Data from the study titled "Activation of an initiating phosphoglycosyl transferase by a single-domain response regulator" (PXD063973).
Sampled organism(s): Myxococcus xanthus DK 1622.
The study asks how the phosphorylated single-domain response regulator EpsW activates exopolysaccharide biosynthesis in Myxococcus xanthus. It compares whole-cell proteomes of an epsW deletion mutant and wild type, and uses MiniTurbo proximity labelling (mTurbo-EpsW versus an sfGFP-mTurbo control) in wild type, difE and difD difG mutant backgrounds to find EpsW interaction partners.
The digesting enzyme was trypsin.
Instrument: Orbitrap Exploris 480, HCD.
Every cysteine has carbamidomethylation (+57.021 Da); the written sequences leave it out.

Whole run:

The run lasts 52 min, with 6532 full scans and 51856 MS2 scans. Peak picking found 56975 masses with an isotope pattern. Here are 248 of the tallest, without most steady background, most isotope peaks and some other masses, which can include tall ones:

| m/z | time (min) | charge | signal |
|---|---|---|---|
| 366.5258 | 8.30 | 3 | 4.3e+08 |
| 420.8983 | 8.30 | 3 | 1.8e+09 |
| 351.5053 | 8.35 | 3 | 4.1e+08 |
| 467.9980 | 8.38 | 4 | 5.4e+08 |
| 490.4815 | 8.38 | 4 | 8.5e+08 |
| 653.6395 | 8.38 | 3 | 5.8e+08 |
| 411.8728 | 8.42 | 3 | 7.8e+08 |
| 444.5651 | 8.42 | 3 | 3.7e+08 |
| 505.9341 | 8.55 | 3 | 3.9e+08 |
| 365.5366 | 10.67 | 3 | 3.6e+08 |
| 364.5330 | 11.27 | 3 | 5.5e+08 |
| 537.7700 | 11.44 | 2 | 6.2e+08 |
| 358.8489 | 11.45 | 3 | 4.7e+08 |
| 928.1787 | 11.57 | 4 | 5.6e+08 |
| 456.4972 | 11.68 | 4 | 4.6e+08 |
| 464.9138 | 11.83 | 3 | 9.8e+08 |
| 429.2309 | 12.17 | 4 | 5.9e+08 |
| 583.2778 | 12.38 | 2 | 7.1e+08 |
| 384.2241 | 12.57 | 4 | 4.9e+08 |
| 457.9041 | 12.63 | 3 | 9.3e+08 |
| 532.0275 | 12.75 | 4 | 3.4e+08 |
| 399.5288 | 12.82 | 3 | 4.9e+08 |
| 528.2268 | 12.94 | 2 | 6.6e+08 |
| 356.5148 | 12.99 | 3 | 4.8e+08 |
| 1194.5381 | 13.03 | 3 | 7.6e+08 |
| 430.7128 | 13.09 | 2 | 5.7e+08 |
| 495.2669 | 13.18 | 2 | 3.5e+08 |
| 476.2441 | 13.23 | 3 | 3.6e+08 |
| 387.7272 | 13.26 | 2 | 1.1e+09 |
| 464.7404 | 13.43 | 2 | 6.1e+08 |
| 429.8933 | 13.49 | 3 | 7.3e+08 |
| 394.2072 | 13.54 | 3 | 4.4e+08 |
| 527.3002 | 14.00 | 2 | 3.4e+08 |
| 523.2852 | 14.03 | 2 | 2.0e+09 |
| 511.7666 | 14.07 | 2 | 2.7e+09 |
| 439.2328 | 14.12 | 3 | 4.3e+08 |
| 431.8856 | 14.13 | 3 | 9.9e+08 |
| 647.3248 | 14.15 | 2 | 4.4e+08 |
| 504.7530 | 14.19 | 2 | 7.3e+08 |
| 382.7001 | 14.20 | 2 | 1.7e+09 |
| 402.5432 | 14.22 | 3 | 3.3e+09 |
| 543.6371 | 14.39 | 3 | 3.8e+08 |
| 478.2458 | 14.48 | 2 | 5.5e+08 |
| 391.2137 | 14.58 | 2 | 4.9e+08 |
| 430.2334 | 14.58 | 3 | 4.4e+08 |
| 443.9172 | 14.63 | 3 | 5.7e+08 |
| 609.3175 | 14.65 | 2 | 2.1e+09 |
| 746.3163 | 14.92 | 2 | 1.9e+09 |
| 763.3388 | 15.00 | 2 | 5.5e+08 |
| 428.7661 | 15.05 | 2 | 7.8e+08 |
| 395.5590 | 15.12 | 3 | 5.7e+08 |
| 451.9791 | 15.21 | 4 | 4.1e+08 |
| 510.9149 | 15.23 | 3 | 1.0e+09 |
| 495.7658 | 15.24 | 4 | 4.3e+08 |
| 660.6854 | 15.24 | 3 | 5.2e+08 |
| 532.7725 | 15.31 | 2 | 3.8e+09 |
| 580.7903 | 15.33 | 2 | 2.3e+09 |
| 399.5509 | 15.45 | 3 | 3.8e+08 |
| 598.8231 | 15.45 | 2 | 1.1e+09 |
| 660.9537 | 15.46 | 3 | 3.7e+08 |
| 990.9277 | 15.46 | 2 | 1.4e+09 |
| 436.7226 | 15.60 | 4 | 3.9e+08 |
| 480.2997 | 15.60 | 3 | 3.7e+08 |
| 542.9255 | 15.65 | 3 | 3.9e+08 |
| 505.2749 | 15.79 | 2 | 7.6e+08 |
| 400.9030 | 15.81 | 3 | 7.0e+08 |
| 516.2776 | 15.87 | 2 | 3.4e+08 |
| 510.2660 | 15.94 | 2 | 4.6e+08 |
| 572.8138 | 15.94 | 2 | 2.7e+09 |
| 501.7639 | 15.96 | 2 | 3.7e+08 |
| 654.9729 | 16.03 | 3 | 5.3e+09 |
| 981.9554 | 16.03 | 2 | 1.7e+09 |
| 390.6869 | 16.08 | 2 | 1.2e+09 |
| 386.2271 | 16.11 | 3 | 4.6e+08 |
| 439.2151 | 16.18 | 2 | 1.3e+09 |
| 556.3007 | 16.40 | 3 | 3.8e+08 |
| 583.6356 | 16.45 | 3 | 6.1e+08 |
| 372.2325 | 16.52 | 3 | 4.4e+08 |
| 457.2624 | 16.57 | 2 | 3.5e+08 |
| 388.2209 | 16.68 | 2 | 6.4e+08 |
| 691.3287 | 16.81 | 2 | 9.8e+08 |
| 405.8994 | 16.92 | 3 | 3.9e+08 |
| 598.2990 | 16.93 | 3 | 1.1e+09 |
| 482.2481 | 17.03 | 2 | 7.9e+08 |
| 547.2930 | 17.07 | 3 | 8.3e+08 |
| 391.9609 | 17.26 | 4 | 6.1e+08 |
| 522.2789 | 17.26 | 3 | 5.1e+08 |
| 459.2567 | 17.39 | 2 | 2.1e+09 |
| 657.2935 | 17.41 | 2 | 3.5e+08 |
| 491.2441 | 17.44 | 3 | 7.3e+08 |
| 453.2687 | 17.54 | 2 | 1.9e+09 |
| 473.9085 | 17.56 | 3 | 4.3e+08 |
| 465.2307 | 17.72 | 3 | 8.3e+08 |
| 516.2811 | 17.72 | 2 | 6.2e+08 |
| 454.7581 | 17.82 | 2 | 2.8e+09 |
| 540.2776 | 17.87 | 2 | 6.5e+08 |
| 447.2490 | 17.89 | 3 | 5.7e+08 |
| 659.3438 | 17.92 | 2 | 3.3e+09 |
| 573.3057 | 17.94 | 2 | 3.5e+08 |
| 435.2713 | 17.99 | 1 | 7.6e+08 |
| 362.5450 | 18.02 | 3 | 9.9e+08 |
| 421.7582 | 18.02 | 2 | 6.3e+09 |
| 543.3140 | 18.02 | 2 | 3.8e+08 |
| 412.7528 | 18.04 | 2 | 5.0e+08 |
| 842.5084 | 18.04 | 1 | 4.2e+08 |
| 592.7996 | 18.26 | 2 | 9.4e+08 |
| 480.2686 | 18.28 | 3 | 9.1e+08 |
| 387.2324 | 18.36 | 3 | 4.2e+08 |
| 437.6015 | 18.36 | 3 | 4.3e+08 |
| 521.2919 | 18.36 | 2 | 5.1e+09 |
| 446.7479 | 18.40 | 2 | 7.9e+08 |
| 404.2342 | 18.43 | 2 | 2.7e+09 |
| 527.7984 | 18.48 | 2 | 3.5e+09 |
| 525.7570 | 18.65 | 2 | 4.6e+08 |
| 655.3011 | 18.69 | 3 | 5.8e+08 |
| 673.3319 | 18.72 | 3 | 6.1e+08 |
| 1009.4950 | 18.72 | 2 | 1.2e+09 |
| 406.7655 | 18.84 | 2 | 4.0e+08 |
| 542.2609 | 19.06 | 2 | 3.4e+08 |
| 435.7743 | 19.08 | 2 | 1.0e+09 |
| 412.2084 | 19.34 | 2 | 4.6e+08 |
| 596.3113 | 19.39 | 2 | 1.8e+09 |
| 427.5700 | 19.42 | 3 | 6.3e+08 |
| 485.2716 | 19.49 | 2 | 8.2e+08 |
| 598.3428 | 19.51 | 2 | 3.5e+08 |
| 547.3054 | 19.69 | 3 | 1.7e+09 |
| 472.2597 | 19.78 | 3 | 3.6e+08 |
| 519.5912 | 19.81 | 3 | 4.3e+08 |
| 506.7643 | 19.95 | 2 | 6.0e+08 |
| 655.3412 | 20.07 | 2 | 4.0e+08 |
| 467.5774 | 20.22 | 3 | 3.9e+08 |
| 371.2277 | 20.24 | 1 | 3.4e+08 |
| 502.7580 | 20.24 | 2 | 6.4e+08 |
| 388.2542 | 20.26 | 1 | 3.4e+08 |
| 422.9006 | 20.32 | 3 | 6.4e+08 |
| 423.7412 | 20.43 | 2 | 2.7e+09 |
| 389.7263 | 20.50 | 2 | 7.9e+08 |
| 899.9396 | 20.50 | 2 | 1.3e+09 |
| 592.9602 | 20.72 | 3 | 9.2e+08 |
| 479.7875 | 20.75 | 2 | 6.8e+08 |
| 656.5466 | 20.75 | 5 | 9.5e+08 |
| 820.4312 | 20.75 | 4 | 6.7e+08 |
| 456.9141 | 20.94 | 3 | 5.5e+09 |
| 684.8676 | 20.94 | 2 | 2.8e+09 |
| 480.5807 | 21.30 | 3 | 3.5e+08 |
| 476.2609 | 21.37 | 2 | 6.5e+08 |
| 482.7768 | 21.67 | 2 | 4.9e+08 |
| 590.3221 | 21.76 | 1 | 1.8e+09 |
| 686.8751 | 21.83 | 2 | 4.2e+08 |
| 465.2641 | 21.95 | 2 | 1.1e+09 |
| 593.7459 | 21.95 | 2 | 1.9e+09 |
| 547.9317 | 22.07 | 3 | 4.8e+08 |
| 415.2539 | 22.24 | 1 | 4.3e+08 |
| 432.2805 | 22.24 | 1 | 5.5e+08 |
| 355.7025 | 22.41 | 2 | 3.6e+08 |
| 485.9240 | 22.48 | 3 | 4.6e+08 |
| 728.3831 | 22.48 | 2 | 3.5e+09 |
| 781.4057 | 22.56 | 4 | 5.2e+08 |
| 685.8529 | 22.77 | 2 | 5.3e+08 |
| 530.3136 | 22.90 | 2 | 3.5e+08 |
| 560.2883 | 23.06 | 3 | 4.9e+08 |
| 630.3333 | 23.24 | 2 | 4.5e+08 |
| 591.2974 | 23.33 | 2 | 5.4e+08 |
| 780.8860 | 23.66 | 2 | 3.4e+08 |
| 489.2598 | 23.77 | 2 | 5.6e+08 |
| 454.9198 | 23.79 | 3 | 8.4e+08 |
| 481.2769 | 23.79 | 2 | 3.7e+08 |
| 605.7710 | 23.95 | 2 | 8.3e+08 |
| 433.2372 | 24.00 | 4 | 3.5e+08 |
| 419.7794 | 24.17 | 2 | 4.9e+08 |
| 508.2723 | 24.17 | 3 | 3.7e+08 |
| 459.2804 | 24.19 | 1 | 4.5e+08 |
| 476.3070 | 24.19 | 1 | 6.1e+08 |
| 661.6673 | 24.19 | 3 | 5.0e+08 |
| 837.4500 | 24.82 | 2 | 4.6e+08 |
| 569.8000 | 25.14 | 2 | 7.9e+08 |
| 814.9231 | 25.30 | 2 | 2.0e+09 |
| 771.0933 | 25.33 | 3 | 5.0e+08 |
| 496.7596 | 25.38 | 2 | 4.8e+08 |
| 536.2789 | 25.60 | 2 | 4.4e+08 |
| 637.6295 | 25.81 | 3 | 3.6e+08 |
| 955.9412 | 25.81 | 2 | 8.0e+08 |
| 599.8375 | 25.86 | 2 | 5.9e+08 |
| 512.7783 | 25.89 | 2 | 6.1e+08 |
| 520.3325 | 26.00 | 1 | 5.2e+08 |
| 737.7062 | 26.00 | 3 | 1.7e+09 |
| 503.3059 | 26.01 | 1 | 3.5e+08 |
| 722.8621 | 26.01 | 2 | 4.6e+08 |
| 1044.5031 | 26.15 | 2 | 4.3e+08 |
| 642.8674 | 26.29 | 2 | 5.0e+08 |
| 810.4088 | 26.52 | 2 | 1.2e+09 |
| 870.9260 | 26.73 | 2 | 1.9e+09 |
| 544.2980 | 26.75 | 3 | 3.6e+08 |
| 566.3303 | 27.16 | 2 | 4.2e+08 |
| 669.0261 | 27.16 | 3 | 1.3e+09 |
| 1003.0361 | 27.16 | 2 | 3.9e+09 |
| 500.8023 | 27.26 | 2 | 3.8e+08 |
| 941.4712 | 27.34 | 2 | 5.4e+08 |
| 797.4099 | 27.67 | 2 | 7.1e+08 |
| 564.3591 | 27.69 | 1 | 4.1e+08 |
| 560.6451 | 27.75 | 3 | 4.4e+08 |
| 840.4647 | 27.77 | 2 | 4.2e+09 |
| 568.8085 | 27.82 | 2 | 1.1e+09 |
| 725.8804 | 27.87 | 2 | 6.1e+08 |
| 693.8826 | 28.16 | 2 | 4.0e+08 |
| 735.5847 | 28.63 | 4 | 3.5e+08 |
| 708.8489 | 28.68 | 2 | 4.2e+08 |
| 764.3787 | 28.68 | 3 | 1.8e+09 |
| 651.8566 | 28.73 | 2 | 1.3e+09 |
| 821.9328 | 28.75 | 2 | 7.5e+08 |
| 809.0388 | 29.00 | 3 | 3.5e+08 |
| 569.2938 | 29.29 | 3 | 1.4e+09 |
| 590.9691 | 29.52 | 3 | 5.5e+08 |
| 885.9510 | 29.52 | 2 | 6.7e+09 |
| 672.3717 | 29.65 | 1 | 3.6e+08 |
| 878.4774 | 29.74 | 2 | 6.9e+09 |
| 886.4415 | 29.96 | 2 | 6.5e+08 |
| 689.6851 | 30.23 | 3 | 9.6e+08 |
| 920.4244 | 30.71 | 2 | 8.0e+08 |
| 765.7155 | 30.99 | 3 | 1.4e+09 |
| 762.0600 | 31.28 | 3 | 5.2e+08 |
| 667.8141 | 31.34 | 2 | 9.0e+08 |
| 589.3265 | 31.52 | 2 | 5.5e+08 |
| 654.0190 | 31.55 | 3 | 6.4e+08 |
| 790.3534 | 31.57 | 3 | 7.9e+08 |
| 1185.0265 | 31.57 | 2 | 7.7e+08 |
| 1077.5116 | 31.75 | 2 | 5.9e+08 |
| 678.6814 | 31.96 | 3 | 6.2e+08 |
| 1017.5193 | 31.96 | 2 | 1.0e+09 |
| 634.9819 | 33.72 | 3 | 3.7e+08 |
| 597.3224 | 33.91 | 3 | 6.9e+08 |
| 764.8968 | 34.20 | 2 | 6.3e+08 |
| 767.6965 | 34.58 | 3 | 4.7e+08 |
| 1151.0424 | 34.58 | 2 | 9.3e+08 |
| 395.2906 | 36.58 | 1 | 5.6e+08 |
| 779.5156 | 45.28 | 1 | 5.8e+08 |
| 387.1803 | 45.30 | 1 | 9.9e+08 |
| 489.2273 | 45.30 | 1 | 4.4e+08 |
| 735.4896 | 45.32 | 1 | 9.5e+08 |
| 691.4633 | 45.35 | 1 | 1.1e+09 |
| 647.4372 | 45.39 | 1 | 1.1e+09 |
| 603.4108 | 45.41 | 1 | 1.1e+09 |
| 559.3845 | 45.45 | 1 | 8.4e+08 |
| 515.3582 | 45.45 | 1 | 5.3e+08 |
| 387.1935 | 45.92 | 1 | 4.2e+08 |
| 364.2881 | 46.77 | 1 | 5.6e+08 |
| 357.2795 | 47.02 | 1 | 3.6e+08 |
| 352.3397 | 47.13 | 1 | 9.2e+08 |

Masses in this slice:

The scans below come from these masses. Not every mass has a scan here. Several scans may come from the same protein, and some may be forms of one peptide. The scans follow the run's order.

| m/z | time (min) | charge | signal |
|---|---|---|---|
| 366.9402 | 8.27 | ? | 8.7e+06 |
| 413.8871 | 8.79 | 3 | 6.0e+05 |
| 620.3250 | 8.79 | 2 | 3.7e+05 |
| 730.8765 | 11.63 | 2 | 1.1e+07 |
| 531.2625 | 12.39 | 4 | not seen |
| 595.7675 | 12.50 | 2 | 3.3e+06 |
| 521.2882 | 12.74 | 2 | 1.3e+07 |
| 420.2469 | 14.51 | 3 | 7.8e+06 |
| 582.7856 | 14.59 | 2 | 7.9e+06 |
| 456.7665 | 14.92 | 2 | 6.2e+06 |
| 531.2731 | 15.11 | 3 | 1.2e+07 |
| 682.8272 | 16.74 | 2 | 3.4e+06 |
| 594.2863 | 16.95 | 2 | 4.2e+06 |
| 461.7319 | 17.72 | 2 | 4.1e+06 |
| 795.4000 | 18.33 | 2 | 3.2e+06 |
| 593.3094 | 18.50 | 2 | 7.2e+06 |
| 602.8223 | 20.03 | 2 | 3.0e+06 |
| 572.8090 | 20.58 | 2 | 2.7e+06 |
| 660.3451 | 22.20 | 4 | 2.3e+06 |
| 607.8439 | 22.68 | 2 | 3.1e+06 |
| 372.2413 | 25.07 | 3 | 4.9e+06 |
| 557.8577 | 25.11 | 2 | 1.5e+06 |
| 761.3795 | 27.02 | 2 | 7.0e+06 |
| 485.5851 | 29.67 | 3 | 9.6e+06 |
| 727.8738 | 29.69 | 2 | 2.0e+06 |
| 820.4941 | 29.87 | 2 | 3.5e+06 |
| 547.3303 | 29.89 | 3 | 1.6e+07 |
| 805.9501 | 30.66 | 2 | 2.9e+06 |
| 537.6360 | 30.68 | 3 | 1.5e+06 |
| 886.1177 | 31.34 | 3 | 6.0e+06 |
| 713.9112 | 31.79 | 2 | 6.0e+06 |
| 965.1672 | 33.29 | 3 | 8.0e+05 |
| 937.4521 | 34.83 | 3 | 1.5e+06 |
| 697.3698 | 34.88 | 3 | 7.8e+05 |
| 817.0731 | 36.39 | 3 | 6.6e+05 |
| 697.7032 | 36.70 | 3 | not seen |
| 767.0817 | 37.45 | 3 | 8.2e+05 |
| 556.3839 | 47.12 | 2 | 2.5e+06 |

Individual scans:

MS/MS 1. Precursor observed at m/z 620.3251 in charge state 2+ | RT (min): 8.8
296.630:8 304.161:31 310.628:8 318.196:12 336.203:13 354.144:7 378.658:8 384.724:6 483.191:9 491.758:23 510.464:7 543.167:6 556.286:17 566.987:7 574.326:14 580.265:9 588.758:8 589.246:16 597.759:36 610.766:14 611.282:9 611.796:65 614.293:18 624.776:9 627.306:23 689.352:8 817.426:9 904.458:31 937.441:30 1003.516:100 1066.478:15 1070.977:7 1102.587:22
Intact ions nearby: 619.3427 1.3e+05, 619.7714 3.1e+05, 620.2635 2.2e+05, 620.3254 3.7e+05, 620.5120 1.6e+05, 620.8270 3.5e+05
Proposed sequence: HVVSQDAQSLR (confidence 99%)
From: DnaK family protein (MXAN_7025, Q1CWT5)
Annotation: 574.326 = y5, 689.352 = y6, 817.426 = y7, 904.458 = y8, 1003.516 = y9, 1102.587 = y10, 336.203 = b3, 318.196 = b3-H2O

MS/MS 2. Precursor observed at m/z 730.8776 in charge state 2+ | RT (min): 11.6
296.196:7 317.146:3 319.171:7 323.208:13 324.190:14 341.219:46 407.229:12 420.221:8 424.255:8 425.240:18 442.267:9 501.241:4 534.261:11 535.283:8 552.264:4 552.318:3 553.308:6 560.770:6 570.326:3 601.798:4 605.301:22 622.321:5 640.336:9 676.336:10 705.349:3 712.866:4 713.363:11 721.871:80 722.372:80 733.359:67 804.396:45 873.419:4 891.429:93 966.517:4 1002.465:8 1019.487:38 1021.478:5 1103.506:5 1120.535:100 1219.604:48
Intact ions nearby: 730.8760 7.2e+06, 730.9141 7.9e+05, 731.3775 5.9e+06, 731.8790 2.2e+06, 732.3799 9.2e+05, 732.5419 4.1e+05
Proposed sequence: QLVTQSAGAANTSGR (confidence 99%)
From: Lipoprotein (MXAN_0662, Q1DEJ3)
Annotation: 319.171 = y3, 420.221 = y4, 534.261 = y5, 605.301 = y6, 676.336 = y7, 733.359 = y8, 804.396 = y9, 891.429 = y10, 1019.487 = y11, 1120.535 = y12, 560.770 = y12^2, 1219.604 = y13, 341.219 = b3, 442.267 = b4, 570.326 = b5, 873.419 = y10-H2O, 1002.465 = y11-NH3, 501.241 = y11-H2O^2, 1103.506 = y12-NH3, 601.798 = y13-NH3^2, 323.208 = b3-H2O, 324.190 = b3-NH3, 424.255 = b4-H2O, 425.240 = b4-NH3, 552.318 = b5-H2O, 640.336 = b6-NH3, 721.871 = precursor-H2O^2, 317.146 = internal TQS, 722.372 = precursor-H2O^2 isotope

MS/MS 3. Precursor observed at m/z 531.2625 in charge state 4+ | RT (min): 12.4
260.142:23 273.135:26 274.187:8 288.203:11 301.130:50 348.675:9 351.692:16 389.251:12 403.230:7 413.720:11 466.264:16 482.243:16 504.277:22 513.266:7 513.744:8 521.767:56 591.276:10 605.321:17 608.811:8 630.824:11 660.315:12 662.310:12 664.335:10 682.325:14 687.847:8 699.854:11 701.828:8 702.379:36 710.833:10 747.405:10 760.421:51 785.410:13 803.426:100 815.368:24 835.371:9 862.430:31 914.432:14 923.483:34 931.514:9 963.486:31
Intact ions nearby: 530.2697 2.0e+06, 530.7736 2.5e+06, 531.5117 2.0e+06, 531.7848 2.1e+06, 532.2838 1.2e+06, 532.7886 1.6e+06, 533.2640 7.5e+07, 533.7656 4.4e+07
Proposed sequence: NTGHGGSLATTHANTPTDTLR (confidence 90%)
From: Type II/IV secretion system ATPase, TadA family (MXAN_0759, Q1DE98)
Annotation: 288.203 = y2, 389.251 = y3, 504.277 = y4, 605.321 = y5, 702.379 = y6, 351.692 = y6^2, 803.426 = y7, 664.335 = y12^2, 699.854 = y13^2, 660.315 = b14^2, 710.833 = b15^2, 785.410 = y7-H2O, 701.828 = b15-H2O^2

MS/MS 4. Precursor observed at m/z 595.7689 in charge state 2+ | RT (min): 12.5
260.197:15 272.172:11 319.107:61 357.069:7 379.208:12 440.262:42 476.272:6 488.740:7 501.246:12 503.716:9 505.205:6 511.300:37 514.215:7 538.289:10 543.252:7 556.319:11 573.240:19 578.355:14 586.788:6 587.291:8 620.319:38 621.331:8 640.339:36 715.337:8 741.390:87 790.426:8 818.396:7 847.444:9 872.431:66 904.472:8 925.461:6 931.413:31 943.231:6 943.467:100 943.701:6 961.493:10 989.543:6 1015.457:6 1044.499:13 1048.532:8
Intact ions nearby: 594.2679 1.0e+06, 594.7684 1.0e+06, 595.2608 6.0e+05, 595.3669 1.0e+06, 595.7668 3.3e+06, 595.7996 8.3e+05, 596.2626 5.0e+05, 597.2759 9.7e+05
Proposed sequence: SCAMTEAPAPR (confidence 99%)
From: [acyl-carrier-protein] S-malonyltransferase (fabD, Q1D5F1)
Annotation: 272.172 = y2, 440.262 = y4, 511.300 = y5, 640.339 = y6, 741.390 = y7, 872.431 = y8, 943.467 = y9, 319.107 = b3, 925.461 = y9-H2O, 543.252 = y10-H2O^2

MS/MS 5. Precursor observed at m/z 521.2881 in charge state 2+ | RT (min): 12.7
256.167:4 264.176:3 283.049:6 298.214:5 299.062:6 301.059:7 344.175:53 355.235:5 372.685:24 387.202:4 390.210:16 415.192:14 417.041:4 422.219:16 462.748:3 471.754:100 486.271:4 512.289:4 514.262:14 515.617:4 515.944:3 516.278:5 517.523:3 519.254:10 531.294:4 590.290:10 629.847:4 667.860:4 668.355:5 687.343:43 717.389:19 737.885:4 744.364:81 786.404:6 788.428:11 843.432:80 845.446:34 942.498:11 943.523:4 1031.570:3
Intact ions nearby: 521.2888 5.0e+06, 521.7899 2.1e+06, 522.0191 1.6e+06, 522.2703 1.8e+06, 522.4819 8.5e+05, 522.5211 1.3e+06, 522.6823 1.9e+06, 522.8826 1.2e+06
Proposed sequence: VVVGPAEGTGR (confidence 99%)
From: tRNA-specific 2-thiouridylase MnmA (mnmA, Q1D6N0)
Annotation: 390.210 = y4, 519.254 = y5, 590.290 = y6, 687.343 = y7, 344.175 = y7^2, 744.364 = y8, 372.685 = y8^2, 843.432 = y9, 422.219 = y9^2, 942.498 = y10, 471.754 = y10^2, 298.214 = b3, 355.235 = b4, 462.748 = y10-H2O^2, 256.167 = internal VVG

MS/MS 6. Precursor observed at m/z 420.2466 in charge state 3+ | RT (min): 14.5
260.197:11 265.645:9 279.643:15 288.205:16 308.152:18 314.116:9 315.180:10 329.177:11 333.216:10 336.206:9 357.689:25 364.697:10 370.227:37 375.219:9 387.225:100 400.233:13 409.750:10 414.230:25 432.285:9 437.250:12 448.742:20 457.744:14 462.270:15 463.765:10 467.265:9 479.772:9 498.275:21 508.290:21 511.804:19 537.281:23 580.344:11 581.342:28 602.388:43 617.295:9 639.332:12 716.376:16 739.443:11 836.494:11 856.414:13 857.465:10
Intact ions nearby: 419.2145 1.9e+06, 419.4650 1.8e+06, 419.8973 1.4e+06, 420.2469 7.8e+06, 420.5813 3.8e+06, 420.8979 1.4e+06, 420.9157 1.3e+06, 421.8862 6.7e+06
Proposed sequence: VHVSPHGLVSVK (confidence 99%)
From: tRNA-specific 2-thiouridylase MnmA (mnmA, Q1D6N0)
Annotation: 333.216 = y3, 432.285 = y4, 602.388 = y6, 739.443 = y7, 370.227 = y7^2, 836.494 = y8, 462.270 = y9^2, 511.804 = y10^2, 387.225 = y11^3, 336.206 = b3, 329.177 = b6^2, 357.689 = b7^2, 414.230 = b8^2, 463.765 = b9^2, 409.750 = y8-H2O^2, 639.332 = b6-H2O, 498.275 = b10-H2O^2

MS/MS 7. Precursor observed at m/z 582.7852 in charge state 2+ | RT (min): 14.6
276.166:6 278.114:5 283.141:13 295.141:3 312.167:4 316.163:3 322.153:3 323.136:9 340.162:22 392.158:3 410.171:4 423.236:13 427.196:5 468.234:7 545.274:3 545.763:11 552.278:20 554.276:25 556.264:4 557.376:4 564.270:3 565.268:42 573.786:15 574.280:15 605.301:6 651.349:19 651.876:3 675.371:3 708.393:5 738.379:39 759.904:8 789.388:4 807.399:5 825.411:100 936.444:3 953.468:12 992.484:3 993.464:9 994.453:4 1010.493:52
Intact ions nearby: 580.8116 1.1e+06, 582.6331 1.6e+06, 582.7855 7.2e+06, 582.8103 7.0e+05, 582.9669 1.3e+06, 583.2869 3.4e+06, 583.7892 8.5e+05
Proposed sequence: GPGQSSVEFTR (confidence 99%)
From: Lipoprotein (MXAN_0662, Q1DEJ3)
Annotation: 276.166 = y2, 423.236 = y3, 552.278 = y4, 651.349 = y5, 738.379 = y6, 825.411 = y7, 953.468 = y8, 1010.493 = y9, 554.276 = y10^2, 340.162 = b4, 427.196 = b5, 807.399 = y7-H2O, 936.444 = y8-NH3, 468.234 = y8-H2O^2, 992.484 = y9-H2O, 993.464 = y9-NH3, 545.274 = y10-H2O^2, 545.763 = y10-NH3^2, 322.153 = b4-H2O, 323.136 = b4-NH3, 410.171 = b5-NH3, 312.167 = a4, 573.786 = precursor-H2O^2, 283.141 = internal PGQ

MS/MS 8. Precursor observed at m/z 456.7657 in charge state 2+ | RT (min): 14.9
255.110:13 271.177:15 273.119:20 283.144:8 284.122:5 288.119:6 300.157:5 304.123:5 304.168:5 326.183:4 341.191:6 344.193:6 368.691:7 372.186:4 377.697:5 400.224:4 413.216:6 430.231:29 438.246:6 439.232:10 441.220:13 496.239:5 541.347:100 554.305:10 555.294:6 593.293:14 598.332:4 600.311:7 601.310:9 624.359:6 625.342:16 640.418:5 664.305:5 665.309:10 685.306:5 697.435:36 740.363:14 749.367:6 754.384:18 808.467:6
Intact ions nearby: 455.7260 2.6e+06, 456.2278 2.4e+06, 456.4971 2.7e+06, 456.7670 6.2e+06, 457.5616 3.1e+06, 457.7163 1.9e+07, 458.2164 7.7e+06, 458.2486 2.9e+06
Proposed sequence: NTGVPVVAR (confidence 90%)
From: DnaK family protein (MXAN_7025, Q1CWT5)
Annotation: 541.347 = y5, 271.177 = y5^2, 640.418 = y6, 697.435 = y7, 273.119 = b3, 372.186 = b4, 255.110 = b3-H2O, 344.193 = a4

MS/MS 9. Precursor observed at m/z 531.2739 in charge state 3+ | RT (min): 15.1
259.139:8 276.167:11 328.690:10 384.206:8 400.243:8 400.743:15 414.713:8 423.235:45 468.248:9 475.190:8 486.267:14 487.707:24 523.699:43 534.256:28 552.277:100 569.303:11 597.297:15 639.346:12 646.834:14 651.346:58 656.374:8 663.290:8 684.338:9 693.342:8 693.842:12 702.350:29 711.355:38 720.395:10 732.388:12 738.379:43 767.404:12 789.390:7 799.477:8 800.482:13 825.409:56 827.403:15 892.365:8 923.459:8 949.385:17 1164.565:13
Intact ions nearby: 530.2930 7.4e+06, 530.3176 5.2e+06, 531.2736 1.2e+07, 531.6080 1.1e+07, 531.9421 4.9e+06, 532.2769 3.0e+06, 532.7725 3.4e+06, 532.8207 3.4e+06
Compared with scan 7, this peptide measures about 427.24 Da heavier. The peaks in common include scan 7's y2, y3, y4, y5, y6 and y7. Moved by the same mass: that scan's b4 to 767.404 (b8 here).
Proposed sequence: GIEKGPGQSSVEFTR (confidence 99%)
From: Lipoprotein (MXAN_0662, Q1DEJ3)
Annotation: 276.167 = y2, 423.235 = y3, 552.277 = y4, 651.346 = y5, 738.379 = y6, 825.409 = y7, 1164.565 = y11, 646.834 = y12^2, 711.355 = y13^2, 639.346 = b7, 767.404 = b8, 384.206 = b8^2, 259.139 = y2-NH3, 702.350 = y13-H2O^2, 468.248 = b5-NH3, 923.459 = b10-H2O

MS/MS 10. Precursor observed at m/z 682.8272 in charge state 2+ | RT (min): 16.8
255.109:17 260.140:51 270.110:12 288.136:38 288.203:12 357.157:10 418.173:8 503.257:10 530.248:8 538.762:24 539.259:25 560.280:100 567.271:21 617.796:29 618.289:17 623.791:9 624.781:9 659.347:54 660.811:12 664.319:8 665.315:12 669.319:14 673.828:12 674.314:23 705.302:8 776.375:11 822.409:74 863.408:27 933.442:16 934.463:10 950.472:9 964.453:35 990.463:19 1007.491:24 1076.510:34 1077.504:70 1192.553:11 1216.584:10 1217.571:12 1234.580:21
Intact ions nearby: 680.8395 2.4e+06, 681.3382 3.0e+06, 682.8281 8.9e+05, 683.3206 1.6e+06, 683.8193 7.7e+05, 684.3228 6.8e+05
Proposed sequence: ATDLTSGNMEAVR (confidence 90%)
From: DnaK family protein (MXAN_7025, Q1CWT5)
Annotation: 776.375 = y7, 863.408 = y8, 964.453 = y9, 1192.553 = y11, 270.110 = b3-H2O, 673.828 = precursor-H2O^2, 674.314 = precursor-NH3^2

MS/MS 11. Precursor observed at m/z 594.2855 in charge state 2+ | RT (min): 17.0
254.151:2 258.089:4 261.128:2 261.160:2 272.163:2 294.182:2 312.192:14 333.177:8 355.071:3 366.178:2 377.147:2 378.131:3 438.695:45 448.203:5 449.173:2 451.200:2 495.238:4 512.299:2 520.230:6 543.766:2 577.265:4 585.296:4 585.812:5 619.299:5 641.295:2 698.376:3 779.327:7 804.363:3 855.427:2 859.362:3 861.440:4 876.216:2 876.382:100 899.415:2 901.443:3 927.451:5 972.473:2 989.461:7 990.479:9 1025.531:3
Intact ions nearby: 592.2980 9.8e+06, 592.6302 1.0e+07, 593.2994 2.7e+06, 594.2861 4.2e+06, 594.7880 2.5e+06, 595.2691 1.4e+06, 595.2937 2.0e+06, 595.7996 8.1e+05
Proposed sequence: TPIPCVACNR (confidence 99%)
From: tRNA-specific 2-thiouridylase MnmA (mnmA, Q1D6N0)
Annotation: 520.230 = y4, 619.299 = y5, 779.327 = y6, 876.382 = y7, 438.695 = y7^2, 989.461 = y8, 495.238 = y8^2, 543.766 = y9^2, 312.192 = b3, 899.415 = b8, 859.362 = y7-NH3, 294.182 = b3-H2O, 258.089 = internal PC

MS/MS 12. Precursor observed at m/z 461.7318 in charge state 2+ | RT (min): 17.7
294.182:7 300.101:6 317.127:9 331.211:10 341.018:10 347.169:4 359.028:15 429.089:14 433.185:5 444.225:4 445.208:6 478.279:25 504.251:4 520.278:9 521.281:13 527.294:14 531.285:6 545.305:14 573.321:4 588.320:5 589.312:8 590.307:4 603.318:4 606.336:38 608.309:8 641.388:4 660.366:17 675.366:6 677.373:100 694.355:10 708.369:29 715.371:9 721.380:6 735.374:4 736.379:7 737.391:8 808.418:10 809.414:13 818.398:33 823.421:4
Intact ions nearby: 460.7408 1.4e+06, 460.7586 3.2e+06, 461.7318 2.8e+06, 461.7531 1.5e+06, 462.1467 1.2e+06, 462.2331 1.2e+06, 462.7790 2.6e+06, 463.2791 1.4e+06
Proposed sequence: NMAQFVGR (confidence 99%)
From: Type II/IV secretion system ATPase, TadA family (MXAN_0759, Q1DE98)
Annotation: 331.211 = y3, 478.279 = y4, 606.336 = y5, 677.373 = y6, 808.418 = y7, 317.127 = b3, 589.312 = y5-NH3, 300.101 = b3-NH3

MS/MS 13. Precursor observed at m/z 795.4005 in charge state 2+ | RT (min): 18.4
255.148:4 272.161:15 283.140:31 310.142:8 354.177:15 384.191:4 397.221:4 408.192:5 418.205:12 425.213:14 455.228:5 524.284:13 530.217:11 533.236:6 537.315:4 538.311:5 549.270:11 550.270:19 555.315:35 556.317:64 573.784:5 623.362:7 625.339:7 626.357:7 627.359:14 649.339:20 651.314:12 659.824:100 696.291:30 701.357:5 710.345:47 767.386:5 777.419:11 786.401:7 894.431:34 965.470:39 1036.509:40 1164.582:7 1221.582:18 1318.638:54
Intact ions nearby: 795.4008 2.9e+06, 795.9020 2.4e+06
Proposed sequence: AVTPGQAAVVYDQDR (confidence 99%)
From: tRNA-specific 2-thiouridylase MnmA (mnmA, Q1D6N0)
Annotation: 418.205 = y3, 533.236 = y4, 696.291 = y5, 894.431 = y7, 965.470 = y8, 1036.509 = y9, 1221.582 = y11, 1318.638 = y12, 659.824 = y12^2, 710.345 = y13^2, 272.161 = b3, 573.784 = y10-H2O^2, 651.314 = y12-NH3^2, 777.419 = b9-H2O, 786.401 = precursor-H2O^2, 283.140 = internal PGQ, 354.177 = internal PGQA, 384.191 = internal TPGQ, 425.213 = internal PGQAA, 524.284 = internal PGQAAV

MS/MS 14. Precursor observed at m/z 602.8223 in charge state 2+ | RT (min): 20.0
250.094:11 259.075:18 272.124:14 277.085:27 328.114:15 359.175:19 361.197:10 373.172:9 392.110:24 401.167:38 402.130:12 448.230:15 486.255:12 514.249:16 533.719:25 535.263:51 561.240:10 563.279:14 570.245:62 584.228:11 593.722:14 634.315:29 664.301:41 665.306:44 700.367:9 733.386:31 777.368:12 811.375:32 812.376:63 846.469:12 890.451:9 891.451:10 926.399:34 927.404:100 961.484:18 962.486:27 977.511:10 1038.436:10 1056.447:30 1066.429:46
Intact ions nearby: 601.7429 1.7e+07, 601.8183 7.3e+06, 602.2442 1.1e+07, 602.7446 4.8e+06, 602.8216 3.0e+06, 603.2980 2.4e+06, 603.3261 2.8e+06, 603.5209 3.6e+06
Proposed sequence: LNMLVAGGTGSGK (confidence 90%)
From: Type II/IV secretion system ATPase, TadA family (MXAN_0759, Q1DE98)
Annotation: 563.279 = y7, 634.315 = y8, 733.386 = y9, 846.469 = y10, 977.511 = y11, 359.175 = b3
Probably co-isolated: M[Oxidation]EDFESSWR, charge 2, m/z 601.74; its peaks: 277.085 = b2, 361.197 = y2, 392.110 = b3, 448.230 = y3, 535.263 = y4, 664.301 = y5, 811.375 = y6, 926.399 = y7

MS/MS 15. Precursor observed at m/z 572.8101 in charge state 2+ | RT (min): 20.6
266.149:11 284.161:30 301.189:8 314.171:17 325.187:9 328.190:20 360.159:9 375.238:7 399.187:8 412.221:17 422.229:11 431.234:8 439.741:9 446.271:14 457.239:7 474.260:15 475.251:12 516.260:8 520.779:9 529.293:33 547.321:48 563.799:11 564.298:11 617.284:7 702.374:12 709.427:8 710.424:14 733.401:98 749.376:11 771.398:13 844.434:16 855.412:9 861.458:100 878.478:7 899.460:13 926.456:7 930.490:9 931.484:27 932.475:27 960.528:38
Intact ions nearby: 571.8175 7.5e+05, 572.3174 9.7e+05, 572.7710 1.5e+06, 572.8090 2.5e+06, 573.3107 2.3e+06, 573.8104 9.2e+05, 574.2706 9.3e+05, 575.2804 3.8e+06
Proposed sequence: SPVQWTATVR (confidence 99%)
From: [acyl-carrier-protein] S-malonyltransferase (fabD, Q1D5F1)
Annotation: 375.238 = y3, 446.271 = y4, 547.321 = y5, 733.401 = y6, 861.458 = y7, 431.234 = y7^2, 960.528 = y8, 529.293 = y9^2, 284.161 = b3, 412.221 = b4, 844.434 = y7-NH3, 422.229 = y7-H2O^2, 520.779 = y9-NH3^2, 266.149 = b3-H2O, 563.799 = precursor-H2O^2, 564.298 = precursor-NH3^2, 325.187 = internal PVQ

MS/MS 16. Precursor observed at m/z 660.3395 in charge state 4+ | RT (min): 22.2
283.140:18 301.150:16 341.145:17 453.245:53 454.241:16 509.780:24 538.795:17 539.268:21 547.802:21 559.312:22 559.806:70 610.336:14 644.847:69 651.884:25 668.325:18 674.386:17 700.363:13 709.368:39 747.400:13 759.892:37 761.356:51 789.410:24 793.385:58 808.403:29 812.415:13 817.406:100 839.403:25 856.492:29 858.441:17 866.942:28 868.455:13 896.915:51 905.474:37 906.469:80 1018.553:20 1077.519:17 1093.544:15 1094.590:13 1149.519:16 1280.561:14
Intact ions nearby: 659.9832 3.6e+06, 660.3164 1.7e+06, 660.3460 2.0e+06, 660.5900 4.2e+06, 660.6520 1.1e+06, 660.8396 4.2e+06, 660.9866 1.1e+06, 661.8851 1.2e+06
Proposed sequence: VAGPQPAGDIVDTEGNVLGTHQGIHR (confidence 90%)
From: tRNA-specific 2-thiouridylase MnmA (mnmA, Q1D6N0)
Annotation: 610.336 = y5, 747.400 = y6, 905.474 = y8, 1018.553 = y9, 509.780 = y9^2, 559.312 = y10^2, 644.847 = y12^2, 709.368 = y13^2, 759.892 = y14^2, 817.406 = y15^2, 866.942 = y16^2, 1093.544 = y21^2, 453.245 = b5, 793.385 = b9, 906.469 = b10, 700.363 = y13-H2O^2, 808.403 = y15-H2O^2, 283.140 = internal GPQ, 341.145 = internal PAGD
Probably co-isolated: GKDGVGAIMDNMDLEREK, charge 3, m/z 659.98; its peaks: 301.150 = b3, 674.386 = y5, 789.410 = y6, 1149.519 = y9, 1280.561 = y10

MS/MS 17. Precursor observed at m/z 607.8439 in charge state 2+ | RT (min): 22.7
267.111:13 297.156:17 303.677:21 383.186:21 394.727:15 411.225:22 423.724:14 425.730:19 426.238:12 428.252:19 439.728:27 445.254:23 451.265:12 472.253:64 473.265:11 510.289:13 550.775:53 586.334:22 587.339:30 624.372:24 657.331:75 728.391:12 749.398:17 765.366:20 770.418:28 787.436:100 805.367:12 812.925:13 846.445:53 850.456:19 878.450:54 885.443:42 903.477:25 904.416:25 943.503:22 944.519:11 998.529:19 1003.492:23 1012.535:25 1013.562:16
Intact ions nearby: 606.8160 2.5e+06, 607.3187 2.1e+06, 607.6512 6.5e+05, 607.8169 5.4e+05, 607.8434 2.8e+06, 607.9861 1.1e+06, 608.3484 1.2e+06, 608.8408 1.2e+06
Proposed sequence: KPVAEVYPQAL (confidence 60%)
From: Lipoprotein (MXAN_0662, Q1DEJ3), if the peptide is right
Annotation: 428.252 = y4, 624.372 = b6, 787.436 = b7, 1012.535 = b9, 411.225 = y4-NH3, 770.418 = b7-NH3, 297.156 = internal PQA

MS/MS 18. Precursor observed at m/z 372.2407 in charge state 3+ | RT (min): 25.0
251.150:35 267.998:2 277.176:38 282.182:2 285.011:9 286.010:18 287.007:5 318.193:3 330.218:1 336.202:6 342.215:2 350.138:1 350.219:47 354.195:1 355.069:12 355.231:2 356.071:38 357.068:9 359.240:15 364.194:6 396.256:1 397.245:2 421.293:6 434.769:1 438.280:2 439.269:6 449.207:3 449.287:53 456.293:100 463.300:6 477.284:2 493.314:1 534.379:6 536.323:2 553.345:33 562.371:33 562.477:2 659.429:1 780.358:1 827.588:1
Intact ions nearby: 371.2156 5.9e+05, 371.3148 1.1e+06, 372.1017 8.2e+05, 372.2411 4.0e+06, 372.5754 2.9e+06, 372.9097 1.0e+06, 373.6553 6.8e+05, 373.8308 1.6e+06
Proposed sequence: IHVVIPPIAR (confidence 99%)
From: Type II/IV secretion system ATPase, TadA family (MXAN_0759, Q1DE98)
Annotation: 359.240 = y3, 456.293 = y4, 553.345 = y5, 277.176 = y5^2, 251.150 = b2, 350.219 = b3, 449.287 = b4, 562.371 = b5, 659.429 = b6, 330.218 = b6^2, 342.215 = y3-NH3, 438.280 = y4-H2O, 439.269 = y4-NH3, 536.323 = y5-NH3, 421.293 = a4, 534.379 = a5, 282.182 = internal PIA, 336.202 = internal HVV

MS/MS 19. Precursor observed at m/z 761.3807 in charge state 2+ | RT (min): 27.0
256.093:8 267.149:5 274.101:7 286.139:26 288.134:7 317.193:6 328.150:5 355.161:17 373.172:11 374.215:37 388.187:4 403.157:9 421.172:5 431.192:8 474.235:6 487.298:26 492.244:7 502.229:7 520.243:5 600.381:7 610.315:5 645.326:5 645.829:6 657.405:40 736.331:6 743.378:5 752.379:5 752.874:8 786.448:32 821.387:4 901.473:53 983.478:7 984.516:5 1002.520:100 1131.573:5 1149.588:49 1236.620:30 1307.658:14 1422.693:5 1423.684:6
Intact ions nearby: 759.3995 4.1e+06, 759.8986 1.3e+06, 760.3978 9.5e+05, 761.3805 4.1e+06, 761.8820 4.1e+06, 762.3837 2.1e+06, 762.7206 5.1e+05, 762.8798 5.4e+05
Proposed sequence: VDASFTDEGLLGAAR (confidence 99%)
From: Type II/IV secretion system ATPase, TadA family (MXAN_0759, Q1DE98)
Annotation: 317.193 = y3, 374.215 = y4, 487.298 = y5, 600.381 = y6, 657.405 = y7, 786.448 = y8, 901.473 = y9, 1002.520 = y10, 1149.588 = y11, 1236.620 = y12, 1307.658 = y13, 1422.693 = y14, 286.139 = b3, 373.172 = b4, 520.243 = b5, 984.516 = y10-H2O, 1131.573 = y11-H2O, 645.326 = y13-H2O^2, 355.161 = b4-H2O, 502.229 = b5-H2O, 492.244 = a5, 752.379 = precursor-H2O^2, 752.874 = precursor-NH3^2, 256.093 = internal DAS-H2O, 274.101 = internal DAS, 421.172 = internal DASF, 645.829 = y13-H2O^2 isotope, 1423.684 = y14 isotope

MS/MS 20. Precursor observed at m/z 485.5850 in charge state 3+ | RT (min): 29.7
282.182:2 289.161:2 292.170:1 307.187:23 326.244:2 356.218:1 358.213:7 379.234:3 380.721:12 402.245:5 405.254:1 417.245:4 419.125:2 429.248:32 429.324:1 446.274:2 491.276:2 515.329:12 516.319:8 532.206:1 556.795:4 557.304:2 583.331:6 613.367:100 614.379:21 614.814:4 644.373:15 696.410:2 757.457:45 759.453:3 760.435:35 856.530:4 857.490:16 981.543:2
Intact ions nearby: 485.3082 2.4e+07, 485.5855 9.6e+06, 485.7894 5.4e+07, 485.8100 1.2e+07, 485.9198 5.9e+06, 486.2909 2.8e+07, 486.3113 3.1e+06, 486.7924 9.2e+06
Proposed sequence: GAVDMGDLLHSALR (confidence 90%)
From: Type II/IV secretion system ATPase, TadA family (MXAN_0759, Q1DE98)
Annotation: 446.274 = y4, 583.331 = y5, 292.170 = y5^2, 696.410 = y6, 405.254 = y7^2, 981.543 = y9, 491.276 = y9^2, 556.795 = y10^2, 429.248 = y4-NH3
Probably co-isolated: LPFPVLER, charge 2, m/z 485.79; its peaks: 358.213 = b3, 417.245 = y3, 613.367 = y5, 760.435 = y6, 857.490 = y7

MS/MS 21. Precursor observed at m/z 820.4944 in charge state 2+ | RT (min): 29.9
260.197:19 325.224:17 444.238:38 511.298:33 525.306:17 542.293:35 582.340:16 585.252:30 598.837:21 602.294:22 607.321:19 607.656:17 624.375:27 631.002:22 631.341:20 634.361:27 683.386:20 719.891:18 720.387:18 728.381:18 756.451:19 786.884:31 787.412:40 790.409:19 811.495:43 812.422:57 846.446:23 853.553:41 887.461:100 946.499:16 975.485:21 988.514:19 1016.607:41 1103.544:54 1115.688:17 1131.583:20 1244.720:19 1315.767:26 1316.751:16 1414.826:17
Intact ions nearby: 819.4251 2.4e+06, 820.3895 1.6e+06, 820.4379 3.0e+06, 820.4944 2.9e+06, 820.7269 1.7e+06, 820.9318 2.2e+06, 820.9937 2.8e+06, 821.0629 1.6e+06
Proposed sequence: KPVAEVYPQALALLK (confidence 99%)
From: Lipoprotein (MXAN_0662, Q1DEJ3)
Annotation: 260.197 = y2, 853.553 = y8, 1016.607 = y9, 1115.688 = y10, 1244.720 = y11, 1315.767 = y12, 1414.826 = y13, 756.451 = y14^2, 325.224 = b3, 525.306 = b5, 624.375 = b6, 542.293 = b10^2, 598.837 = b11^2, 634.361 = b12^2, 811.495 = precursor-H2O^2
Probably co-isolated: RGQGPETTIVHHAAPAPVAASVGVEYTAPAAPR, charge 4, m/z 820.43; its peaks: 511.298 = y5, 582.340 = y6, 683.386 = y7, 846.446 = y8, 975.485 = y9, 1131.583 = y11

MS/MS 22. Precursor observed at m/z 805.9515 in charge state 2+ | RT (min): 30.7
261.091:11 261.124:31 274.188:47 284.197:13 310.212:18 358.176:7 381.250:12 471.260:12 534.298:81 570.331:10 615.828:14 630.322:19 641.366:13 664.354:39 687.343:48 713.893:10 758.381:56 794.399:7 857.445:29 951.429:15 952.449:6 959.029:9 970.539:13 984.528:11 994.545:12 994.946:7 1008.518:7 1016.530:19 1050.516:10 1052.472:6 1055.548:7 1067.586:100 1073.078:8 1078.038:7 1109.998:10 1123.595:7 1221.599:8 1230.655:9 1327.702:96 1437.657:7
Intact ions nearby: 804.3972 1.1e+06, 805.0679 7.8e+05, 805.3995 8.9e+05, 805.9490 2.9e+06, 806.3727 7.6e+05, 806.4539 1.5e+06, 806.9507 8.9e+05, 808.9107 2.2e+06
Proposed sequence: ALVPYPLVAGPSGDVR (confidence 99%)
From: DnaK family protein (MXAN_7025, Q1CWT5)
Annotation: 274.188 = y2, 630.322 = y6, 687.343 = y7, 758.381 = y8, 857.445 = y9, 970.539 = y10, 1067.586 = y11, 534.298 = y11^2, 1230.655 = y12, 615.828 = y12^2, 1327.702 = y13, 664.354 = y13^2, 713.893 = y14^2, 284.197 = b3, 381.250 = b4, 641.366 = b6, 261.124 = internal PY, 310.212 = internal LVP, 358.176 = internal PYP, 471.260 = internal PYPL, 570.331 = internal PYPLV

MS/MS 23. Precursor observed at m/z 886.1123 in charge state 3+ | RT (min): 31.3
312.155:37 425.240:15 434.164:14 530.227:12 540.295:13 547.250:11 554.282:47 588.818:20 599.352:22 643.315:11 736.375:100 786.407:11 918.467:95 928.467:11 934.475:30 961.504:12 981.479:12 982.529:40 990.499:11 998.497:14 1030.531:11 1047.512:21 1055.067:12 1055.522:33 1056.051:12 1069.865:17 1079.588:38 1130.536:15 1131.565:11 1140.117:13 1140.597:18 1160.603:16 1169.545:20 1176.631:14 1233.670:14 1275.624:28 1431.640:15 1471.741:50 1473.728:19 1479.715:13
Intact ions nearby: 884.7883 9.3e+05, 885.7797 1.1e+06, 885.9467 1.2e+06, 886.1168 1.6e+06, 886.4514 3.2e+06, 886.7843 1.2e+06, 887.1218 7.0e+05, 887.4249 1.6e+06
Proposed sequence: DNFGLLQPHWVDGPPPASQPVEVR isolated at M+1 (confidence 80%); or DNFGLLQ[Deamidated]PHWVDGPPPASQPVEVR (confidence 5%)
From: tRNA-specific 2-thiouridylase MnmA (mnmA, Q1D6N0)
Annotation (top candidate): 599.352 = y5, 982.529 = y9, 1079.588 = y10, 540.295 = y10^2, 1176.631 = y11, 588.818 = y11^2, 1233.670 = y12, 934.475 = y17^2, 998.497 = y18^2, 1055.067 = y19^2, 1140.117 = y21^2, 434.164 = b4, 547.250 = b5, 1479.715 = b13, 1131.565 = y21-NH3^2, 530.227 = b5-NH3, 643.315 = b6-NH3, 425.240 = internal PVEV

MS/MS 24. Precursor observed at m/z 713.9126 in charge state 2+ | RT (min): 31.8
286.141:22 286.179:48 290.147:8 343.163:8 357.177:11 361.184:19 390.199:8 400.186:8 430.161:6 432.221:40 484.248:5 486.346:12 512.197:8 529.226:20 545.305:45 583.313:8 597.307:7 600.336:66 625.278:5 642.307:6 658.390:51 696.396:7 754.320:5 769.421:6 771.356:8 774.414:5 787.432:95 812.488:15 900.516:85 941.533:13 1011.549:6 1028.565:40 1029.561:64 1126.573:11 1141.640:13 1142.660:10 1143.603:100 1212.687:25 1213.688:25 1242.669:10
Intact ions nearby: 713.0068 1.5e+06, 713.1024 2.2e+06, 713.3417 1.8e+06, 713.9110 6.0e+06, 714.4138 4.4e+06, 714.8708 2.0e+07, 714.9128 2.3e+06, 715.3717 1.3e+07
Proposed sequence: TIALSEVLPLNEK (confidence 99%)
From: Type II/IV secretion system ATPase, TadA family (MXAN_0759, Q1DE98)
Annotation: 390.199 = y3, 600.336 = y5, 812.488 = y7, 941.533 = y8, 1028.565 = y9, 1141.640 = y10, 1212.687 = y11, 286.179 = b3, 583.313 = y5-NH3, 696.396 = b7-H2O, 357.177 = internal LNE, 1213.688 = y11 isotope
Probably co-isolated: DAVNELEILAADR, charge 2, m/z 714.87; its peaks: 286.141 = b3, 290.147 = y2, 361.184 = y3, 400.186 = b4, 432.221 = y4, 529.226 = b5, 545.305 = y5, 642.307 = b6, 658.390 = y6, 771.356 = b7, 787.432 = y7, 900.516 = y8, 1029.561 = y9, 1143.603 = y10, 1242.669 = y11

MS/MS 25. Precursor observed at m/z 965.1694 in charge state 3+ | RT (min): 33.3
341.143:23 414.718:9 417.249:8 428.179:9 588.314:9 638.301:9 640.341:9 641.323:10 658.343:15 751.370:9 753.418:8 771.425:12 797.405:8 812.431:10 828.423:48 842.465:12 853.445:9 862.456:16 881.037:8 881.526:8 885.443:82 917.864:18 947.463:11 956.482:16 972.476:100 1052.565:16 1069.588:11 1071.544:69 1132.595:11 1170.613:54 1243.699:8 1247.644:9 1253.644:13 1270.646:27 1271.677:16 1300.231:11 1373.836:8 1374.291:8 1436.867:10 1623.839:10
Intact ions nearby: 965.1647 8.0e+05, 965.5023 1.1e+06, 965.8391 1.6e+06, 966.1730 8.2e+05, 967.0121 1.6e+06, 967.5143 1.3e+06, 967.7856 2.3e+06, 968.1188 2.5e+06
Proposed sequence: QLTSLDIANINSPDQIVVSGPAQDIER (confidence 90%)
From: [acyl-carrier-protein] S-malonyltransferase (fabD, Q1D5F1)
Annotation: 417.249 = y3, 828.423 = y7, 414.718 = y7^2, 885.443 = y8, 972.476 = y9, 1071.544 = y10, 1170.613 = y11, 1623.839 = y15, 812.431 = y15^2, 658.343 = b6, 771.425 = b7, 842.465 = b8, 1069.588 = b10, 753.418 = b7-H2O, 1052.565 = b10-NH3, 1253.644 = b12-NH3, 428.179 = internal SPDQ

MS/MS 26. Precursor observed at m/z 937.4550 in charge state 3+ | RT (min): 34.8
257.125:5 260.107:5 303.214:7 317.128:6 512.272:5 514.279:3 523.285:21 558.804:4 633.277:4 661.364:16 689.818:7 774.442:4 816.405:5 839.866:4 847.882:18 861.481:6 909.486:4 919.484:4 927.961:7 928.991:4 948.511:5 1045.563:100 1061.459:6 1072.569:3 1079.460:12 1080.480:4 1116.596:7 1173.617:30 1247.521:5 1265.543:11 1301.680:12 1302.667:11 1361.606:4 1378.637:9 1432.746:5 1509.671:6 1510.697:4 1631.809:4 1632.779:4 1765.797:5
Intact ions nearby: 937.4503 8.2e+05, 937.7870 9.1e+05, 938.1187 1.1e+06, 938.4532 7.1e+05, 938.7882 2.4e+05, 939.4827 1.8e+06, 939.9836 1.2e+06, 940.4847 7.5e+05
Proposed sequence: AGQSGFEATTEWLMQGAPSSLGTTQVR (confidence 80%); or TGQGGFEATTEWLMQGAPSSLGTTQVR (confidence 5%)
From: a variant or close relative of Lipoprotein (MXAN_0662, Q1DEJ3), if the peptide is right
Annotation (top candidate): 661.364 = y6, 774.442 = y7, 861.481 = y8, 948.511 = y9, 1045.563 = y10, 523.285 = y10^2, 1116.596 = y11, 558.804 = y11^2, 1173.617 = y12, 1301.680 = y13, 257.125 = b3, 1079.460 = b11, 1265.543 = b12, 1378.637 = b13, 1509.671 = b14, 1765.797 = b17, 514.279 = y10-H2O^2, 1061.459 = b11-H2O, 1247.521 = b12-H2O, 1361.606 = b13-NH3, 260.107 = internal MQ, 317.128 = internal MQG

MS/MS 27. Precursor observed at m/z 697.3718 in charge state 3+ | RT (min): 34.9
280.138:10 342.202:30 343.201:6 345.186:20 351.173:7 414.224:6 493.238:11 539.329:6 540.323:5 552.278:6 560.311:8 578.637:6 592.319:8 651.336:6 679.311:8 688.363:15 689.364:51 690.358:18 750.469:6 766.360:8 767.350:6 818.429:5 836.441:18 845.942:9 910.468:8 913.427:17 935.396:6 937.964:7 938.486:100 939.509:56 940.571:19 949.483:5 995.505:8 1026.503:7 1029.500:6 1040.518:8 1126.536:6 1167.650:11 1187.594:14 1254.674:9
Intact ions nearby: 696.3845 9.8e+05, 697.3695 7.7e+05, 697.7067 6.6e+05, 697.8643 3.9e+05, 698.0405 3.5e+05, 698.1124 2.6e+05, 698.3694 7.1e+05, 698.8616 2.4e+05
Proposed sequence: TLGQDELRDILFPVGGMTK (confidence 90%)
From: tRNA-specific 2-thiouridylase MnmA (mnmA, Q1D6N0)
Annotation: 493.238 = y5, 592.319 = y6, 689.364 = y7, 345.186 = y7^2, 836.441 = y8, 845.942 = y15^2, 938.486 = y17^2, 1254.674 = b11, 818.429 = y8-H2O, 342.202 = internal DIL

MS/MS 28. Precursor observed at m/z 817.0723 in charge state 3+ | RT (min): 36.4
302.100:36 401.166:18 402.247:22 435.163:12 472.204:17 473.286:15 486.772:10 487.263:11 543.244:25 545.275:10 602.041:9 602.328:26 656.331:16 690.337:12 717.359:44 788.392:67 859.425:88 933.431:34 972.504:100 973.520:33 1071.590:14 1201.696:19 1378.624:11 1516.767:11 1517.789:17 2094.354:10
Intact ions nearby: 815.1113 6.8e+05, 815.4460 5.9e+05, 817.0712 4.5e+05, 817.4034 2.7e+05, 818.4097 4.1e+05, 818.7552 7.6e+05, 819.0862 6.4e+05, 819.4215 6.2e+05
Proposed sequence: DGEVAAINYPSNFVLAADEAGLGR (confidence 99%)
From: [acyl-carrier-protein] S-malonyltransferase (fabD, Q1D5F1)
Annotation: 402.247 = y4, 473.286 = y5, 602.328 = y6, 717.359 = y7, 788.392 = y8, 859.425 = y9, 972.504 = y10, 1071.590 = y11, 1516.767 = y15, 302.100 = b3, 401.166 = b4, 472.204 = b5, 543.244 = b6, 656.331 = b7, 933.431 = b9, 1378.624 = b13, 545.275 = internal PSNFV

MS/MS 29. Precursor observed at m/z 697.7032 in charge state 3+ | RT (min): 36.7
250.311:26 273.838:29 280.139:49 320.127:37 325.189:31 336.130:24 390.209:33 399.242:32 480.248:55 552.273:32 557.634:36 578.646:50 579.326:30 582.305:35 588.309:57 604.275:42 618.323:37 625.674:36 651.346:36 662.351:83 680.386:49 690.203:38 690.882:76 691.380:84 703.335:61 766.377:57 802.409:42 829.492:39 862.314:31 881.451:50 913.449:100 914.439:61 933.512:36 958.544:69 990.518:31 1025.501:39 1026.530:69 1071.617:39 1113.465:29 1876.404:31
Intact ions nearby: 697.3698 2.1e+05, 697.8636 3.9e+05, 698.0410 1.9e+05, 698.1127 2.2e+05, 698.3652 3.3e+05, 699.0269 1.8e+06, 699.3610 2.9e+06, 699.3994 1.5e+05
Proposed sequence: not identified

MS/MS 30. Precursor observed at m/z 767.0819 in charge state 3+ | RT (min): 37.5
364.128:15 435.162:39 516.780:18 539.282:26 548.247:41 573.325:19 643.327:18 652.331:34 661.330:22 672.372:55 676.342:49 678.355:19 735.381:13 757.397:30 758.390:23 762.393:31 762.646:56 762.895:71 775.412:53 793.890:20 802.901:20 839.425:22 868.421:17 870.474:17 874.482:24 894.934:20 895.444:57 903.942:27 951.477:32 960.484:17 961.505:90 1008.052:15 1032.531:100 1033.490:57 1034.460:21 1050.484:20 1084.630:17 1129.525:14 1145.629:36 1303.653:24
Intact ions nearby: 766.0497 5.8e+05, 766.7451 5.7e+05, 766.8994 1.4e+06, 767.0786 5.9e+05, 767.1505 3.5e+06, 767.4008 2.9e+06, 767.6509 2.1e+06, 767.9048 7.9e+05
Proposed sequence: LATLVTDAPLPGTSSLEDLAWK isolated at M+1 (confidence 60%)
From: 5'-3' exonuclease family protein (MXAN_0335, Q1DFG4), if the peptide is right
Annotation: 874.482 = y7, 961.505 = y8, 1303.653 = y12, 652.331 = y12^2, 757.397 = y14^2, 643.327 = y12-H2O^2

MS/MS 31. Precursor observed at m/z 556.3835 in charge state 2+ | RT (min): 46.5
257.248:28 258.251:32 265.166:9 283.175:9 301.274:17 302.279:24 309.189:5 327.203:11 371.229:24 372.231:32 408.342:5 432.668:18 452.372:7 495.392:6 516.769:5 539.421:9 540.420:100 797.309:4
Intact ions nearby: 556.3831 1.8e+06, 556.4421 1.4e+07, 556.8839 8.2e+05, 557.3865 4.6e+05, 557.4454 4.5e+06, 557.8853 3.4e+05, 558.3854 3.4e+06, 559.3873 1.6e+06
Proposed sequence: unknown

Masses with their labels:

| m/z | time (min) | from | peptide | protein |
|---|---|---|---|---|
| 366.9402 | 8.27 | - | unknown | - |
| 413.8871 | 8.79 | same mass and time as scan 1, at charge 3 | HVVSQDAQSLR | DnaK family protein (Q1CWT5) |
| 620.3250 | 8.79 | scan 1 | HVVSQDAQSLR | DnaK family protein (Q1CWT5) |
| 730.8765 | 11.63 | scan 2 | QLVTQSAGAANTSGR | Lipoprotein (Q1DEJ3) |
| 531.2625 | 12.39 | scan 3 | NTGHGGSLATTHANTPTDTLR | Type II/IV secretion system ATPase, TadA family (Q1DE98) |
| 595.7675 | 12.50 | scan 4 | SCAMTEAPAPR | fabD |
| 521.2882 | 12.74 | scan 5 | VVVGPAEGTGR | mnmA |
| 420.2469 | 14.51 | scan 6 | VHVSPHGLVSVK | mnmA |
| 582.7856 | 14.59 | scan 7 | GPGQSSVEFTR | Lipoprotein (Q1DEJ3) |
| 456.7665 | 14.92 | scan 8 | NTGVPVVAR | DnaK family protein (Q1CWT5) |
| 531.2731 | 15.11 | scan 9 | GIEKGPGQSSVEFTR | Lipoprotein (Q1DEJ3) |
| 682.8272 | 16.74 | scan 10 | ATDLTSGNMEAVR | DnaK family protein (Q1CWT5) |
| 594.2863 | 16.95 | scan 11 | TPIPCVACNR | mnmA |
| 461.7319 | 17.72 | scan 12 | NMAQFVGR | Type II/IV secretion system ATPase, TadA family (Q1DE98) |
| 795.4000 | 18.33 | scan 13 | AVTPGQAAVVYDQDR | mnmA |
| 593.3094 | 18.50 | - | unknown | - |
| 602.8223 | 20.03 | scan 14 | LNMLVAGGTGSGK | Type II/IV secretion system ATPase, TadA family (Q1DE98) |
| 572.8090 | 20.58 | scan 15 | SPVQWTATVR | fabD |
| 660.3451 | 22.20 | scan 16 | VAGPQPAGDIVDTEGNVLGTHQGIHR | mnmA |
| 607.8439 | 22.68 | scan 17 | KPVAEVYPQAL (uncertain) | Lipoprotein (Q1DEJ3), if the peptide is right |
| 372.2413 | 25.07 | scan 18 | IHVVIPPIAR | Type II/IV secretion system ATPase, TadA family (Q1DE98) |
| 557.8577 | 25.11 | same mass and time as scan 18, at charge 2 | IHVVIPPIAR | Type II/IV secretion system ATPase, TadA family (Q1DE98) |
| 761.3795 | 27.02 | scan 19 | VDASFTDEGLLGAAR | Type II/IV secretion system ATPase, TadA family (Q1DE98) |
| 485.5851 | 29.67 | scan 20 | GAVDMGDLLHSALR | Type II/IV secretion system ATPase, TadA family (Q1DE98) |
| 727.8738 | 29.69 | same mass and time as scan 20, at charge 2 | GAVDMGDLLHSALR | Type II/IV secretion system ATPase, TadA family (Q1DE98) |
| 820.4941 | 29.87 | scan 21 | KPVAEVYPQALALLK | Lipoprotein (Q1DEJ3) |
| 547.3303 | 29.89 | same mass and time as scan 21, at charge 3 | KPVAEVYPQALALLK | Lipoprotein (Q1DEJ3) |
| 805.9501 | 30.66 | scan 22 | ALVPYPLVAGPSGDVR | DnaK family protein (Q1CWT5) |
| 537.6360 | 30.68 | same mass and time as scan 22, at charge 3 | ALVPYPLVAGPSGDVR | DnaK family protein (Q1CWT5) |
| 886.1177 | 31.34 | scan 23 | DNFGLLQPHWVDGPPPASQPVEVR isolated at M+1 (uncertain) | mnmA |
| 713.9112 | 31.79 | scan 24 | TIALSEVLPLNEK | Type II/IV secretion system ATPase, TadA family (Q1DE98) |
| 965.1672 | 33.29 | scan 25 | QLTSLDIANINSPDQIVVSGPAQDIER | fabD |
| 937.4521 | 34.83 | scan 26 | AGQSGFEATTEWLMQGAPSSLGTTQVR (uncertain) | a variant or close relative of Lipoprotein (Q1DEJ3), if the peptide is right |
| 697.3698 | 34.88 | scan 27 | TLGQDELRDILFPVGGMTK | mnmA |
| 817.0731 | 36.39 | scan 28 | DGEVAAINYPSNFVLAADEAGLGR | fabD |
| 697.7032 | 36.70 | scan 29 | unknown | - |
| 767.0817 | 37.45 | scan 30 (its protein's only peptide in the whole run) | LATLVTDAPLPGTSSLEDLAWK isolated at M+1 (uncertain) | 5'-3' exonuclease family protein (Q1DFG4), if the peptide is right (rests on one peptide) |
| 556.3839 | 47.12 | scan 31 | unknown | - |

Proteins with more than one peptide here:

- Scans 1, 8, 10 and 22: 4 peptides of DnaK family protein (MXAN_7025, Q1CWT5). These scans cover residues 88-103, 246-256, 414-422 and 487-499 of its 608 residues.
- Scans 2, 7, 9 and 21: 4 peptides of Lipoprotein (MXAN_0662, Q1DEJ3). These scans cover residues 46-60 and 99-128 of its 174 residues. Scans 17 and 26 may belong here too.
- Scans 3, 12, 14, 18, 19, 20 and 24: 7 peptides of Type II/IV secretion system ATPase, TadA family (MXAN_0759, Q1DE98). These scans cover residues 96-118, 137-146, 188-200, 247-260, 284-304 and 346-358 of its 648 residues.
- Scans 4, 15, 25 and 28: 4 peptides of [acyl-carrier-protein] S-malonyltransferase (fabD, Q1D5F1). These scans cover residues 166-189, 325-335, 505-531 and 604-613 of its 657 residues.
- Scans 5, 6, 11, 13, 16, 23 and 27: 7 peptides of tRNA-specific 2-thiouridylase MnmA (mnmA, Q1D6N0). These scans cover residues 92-101, 152-170, 208-233, 262-296, 308-319 and 326-340 of its 348 residues.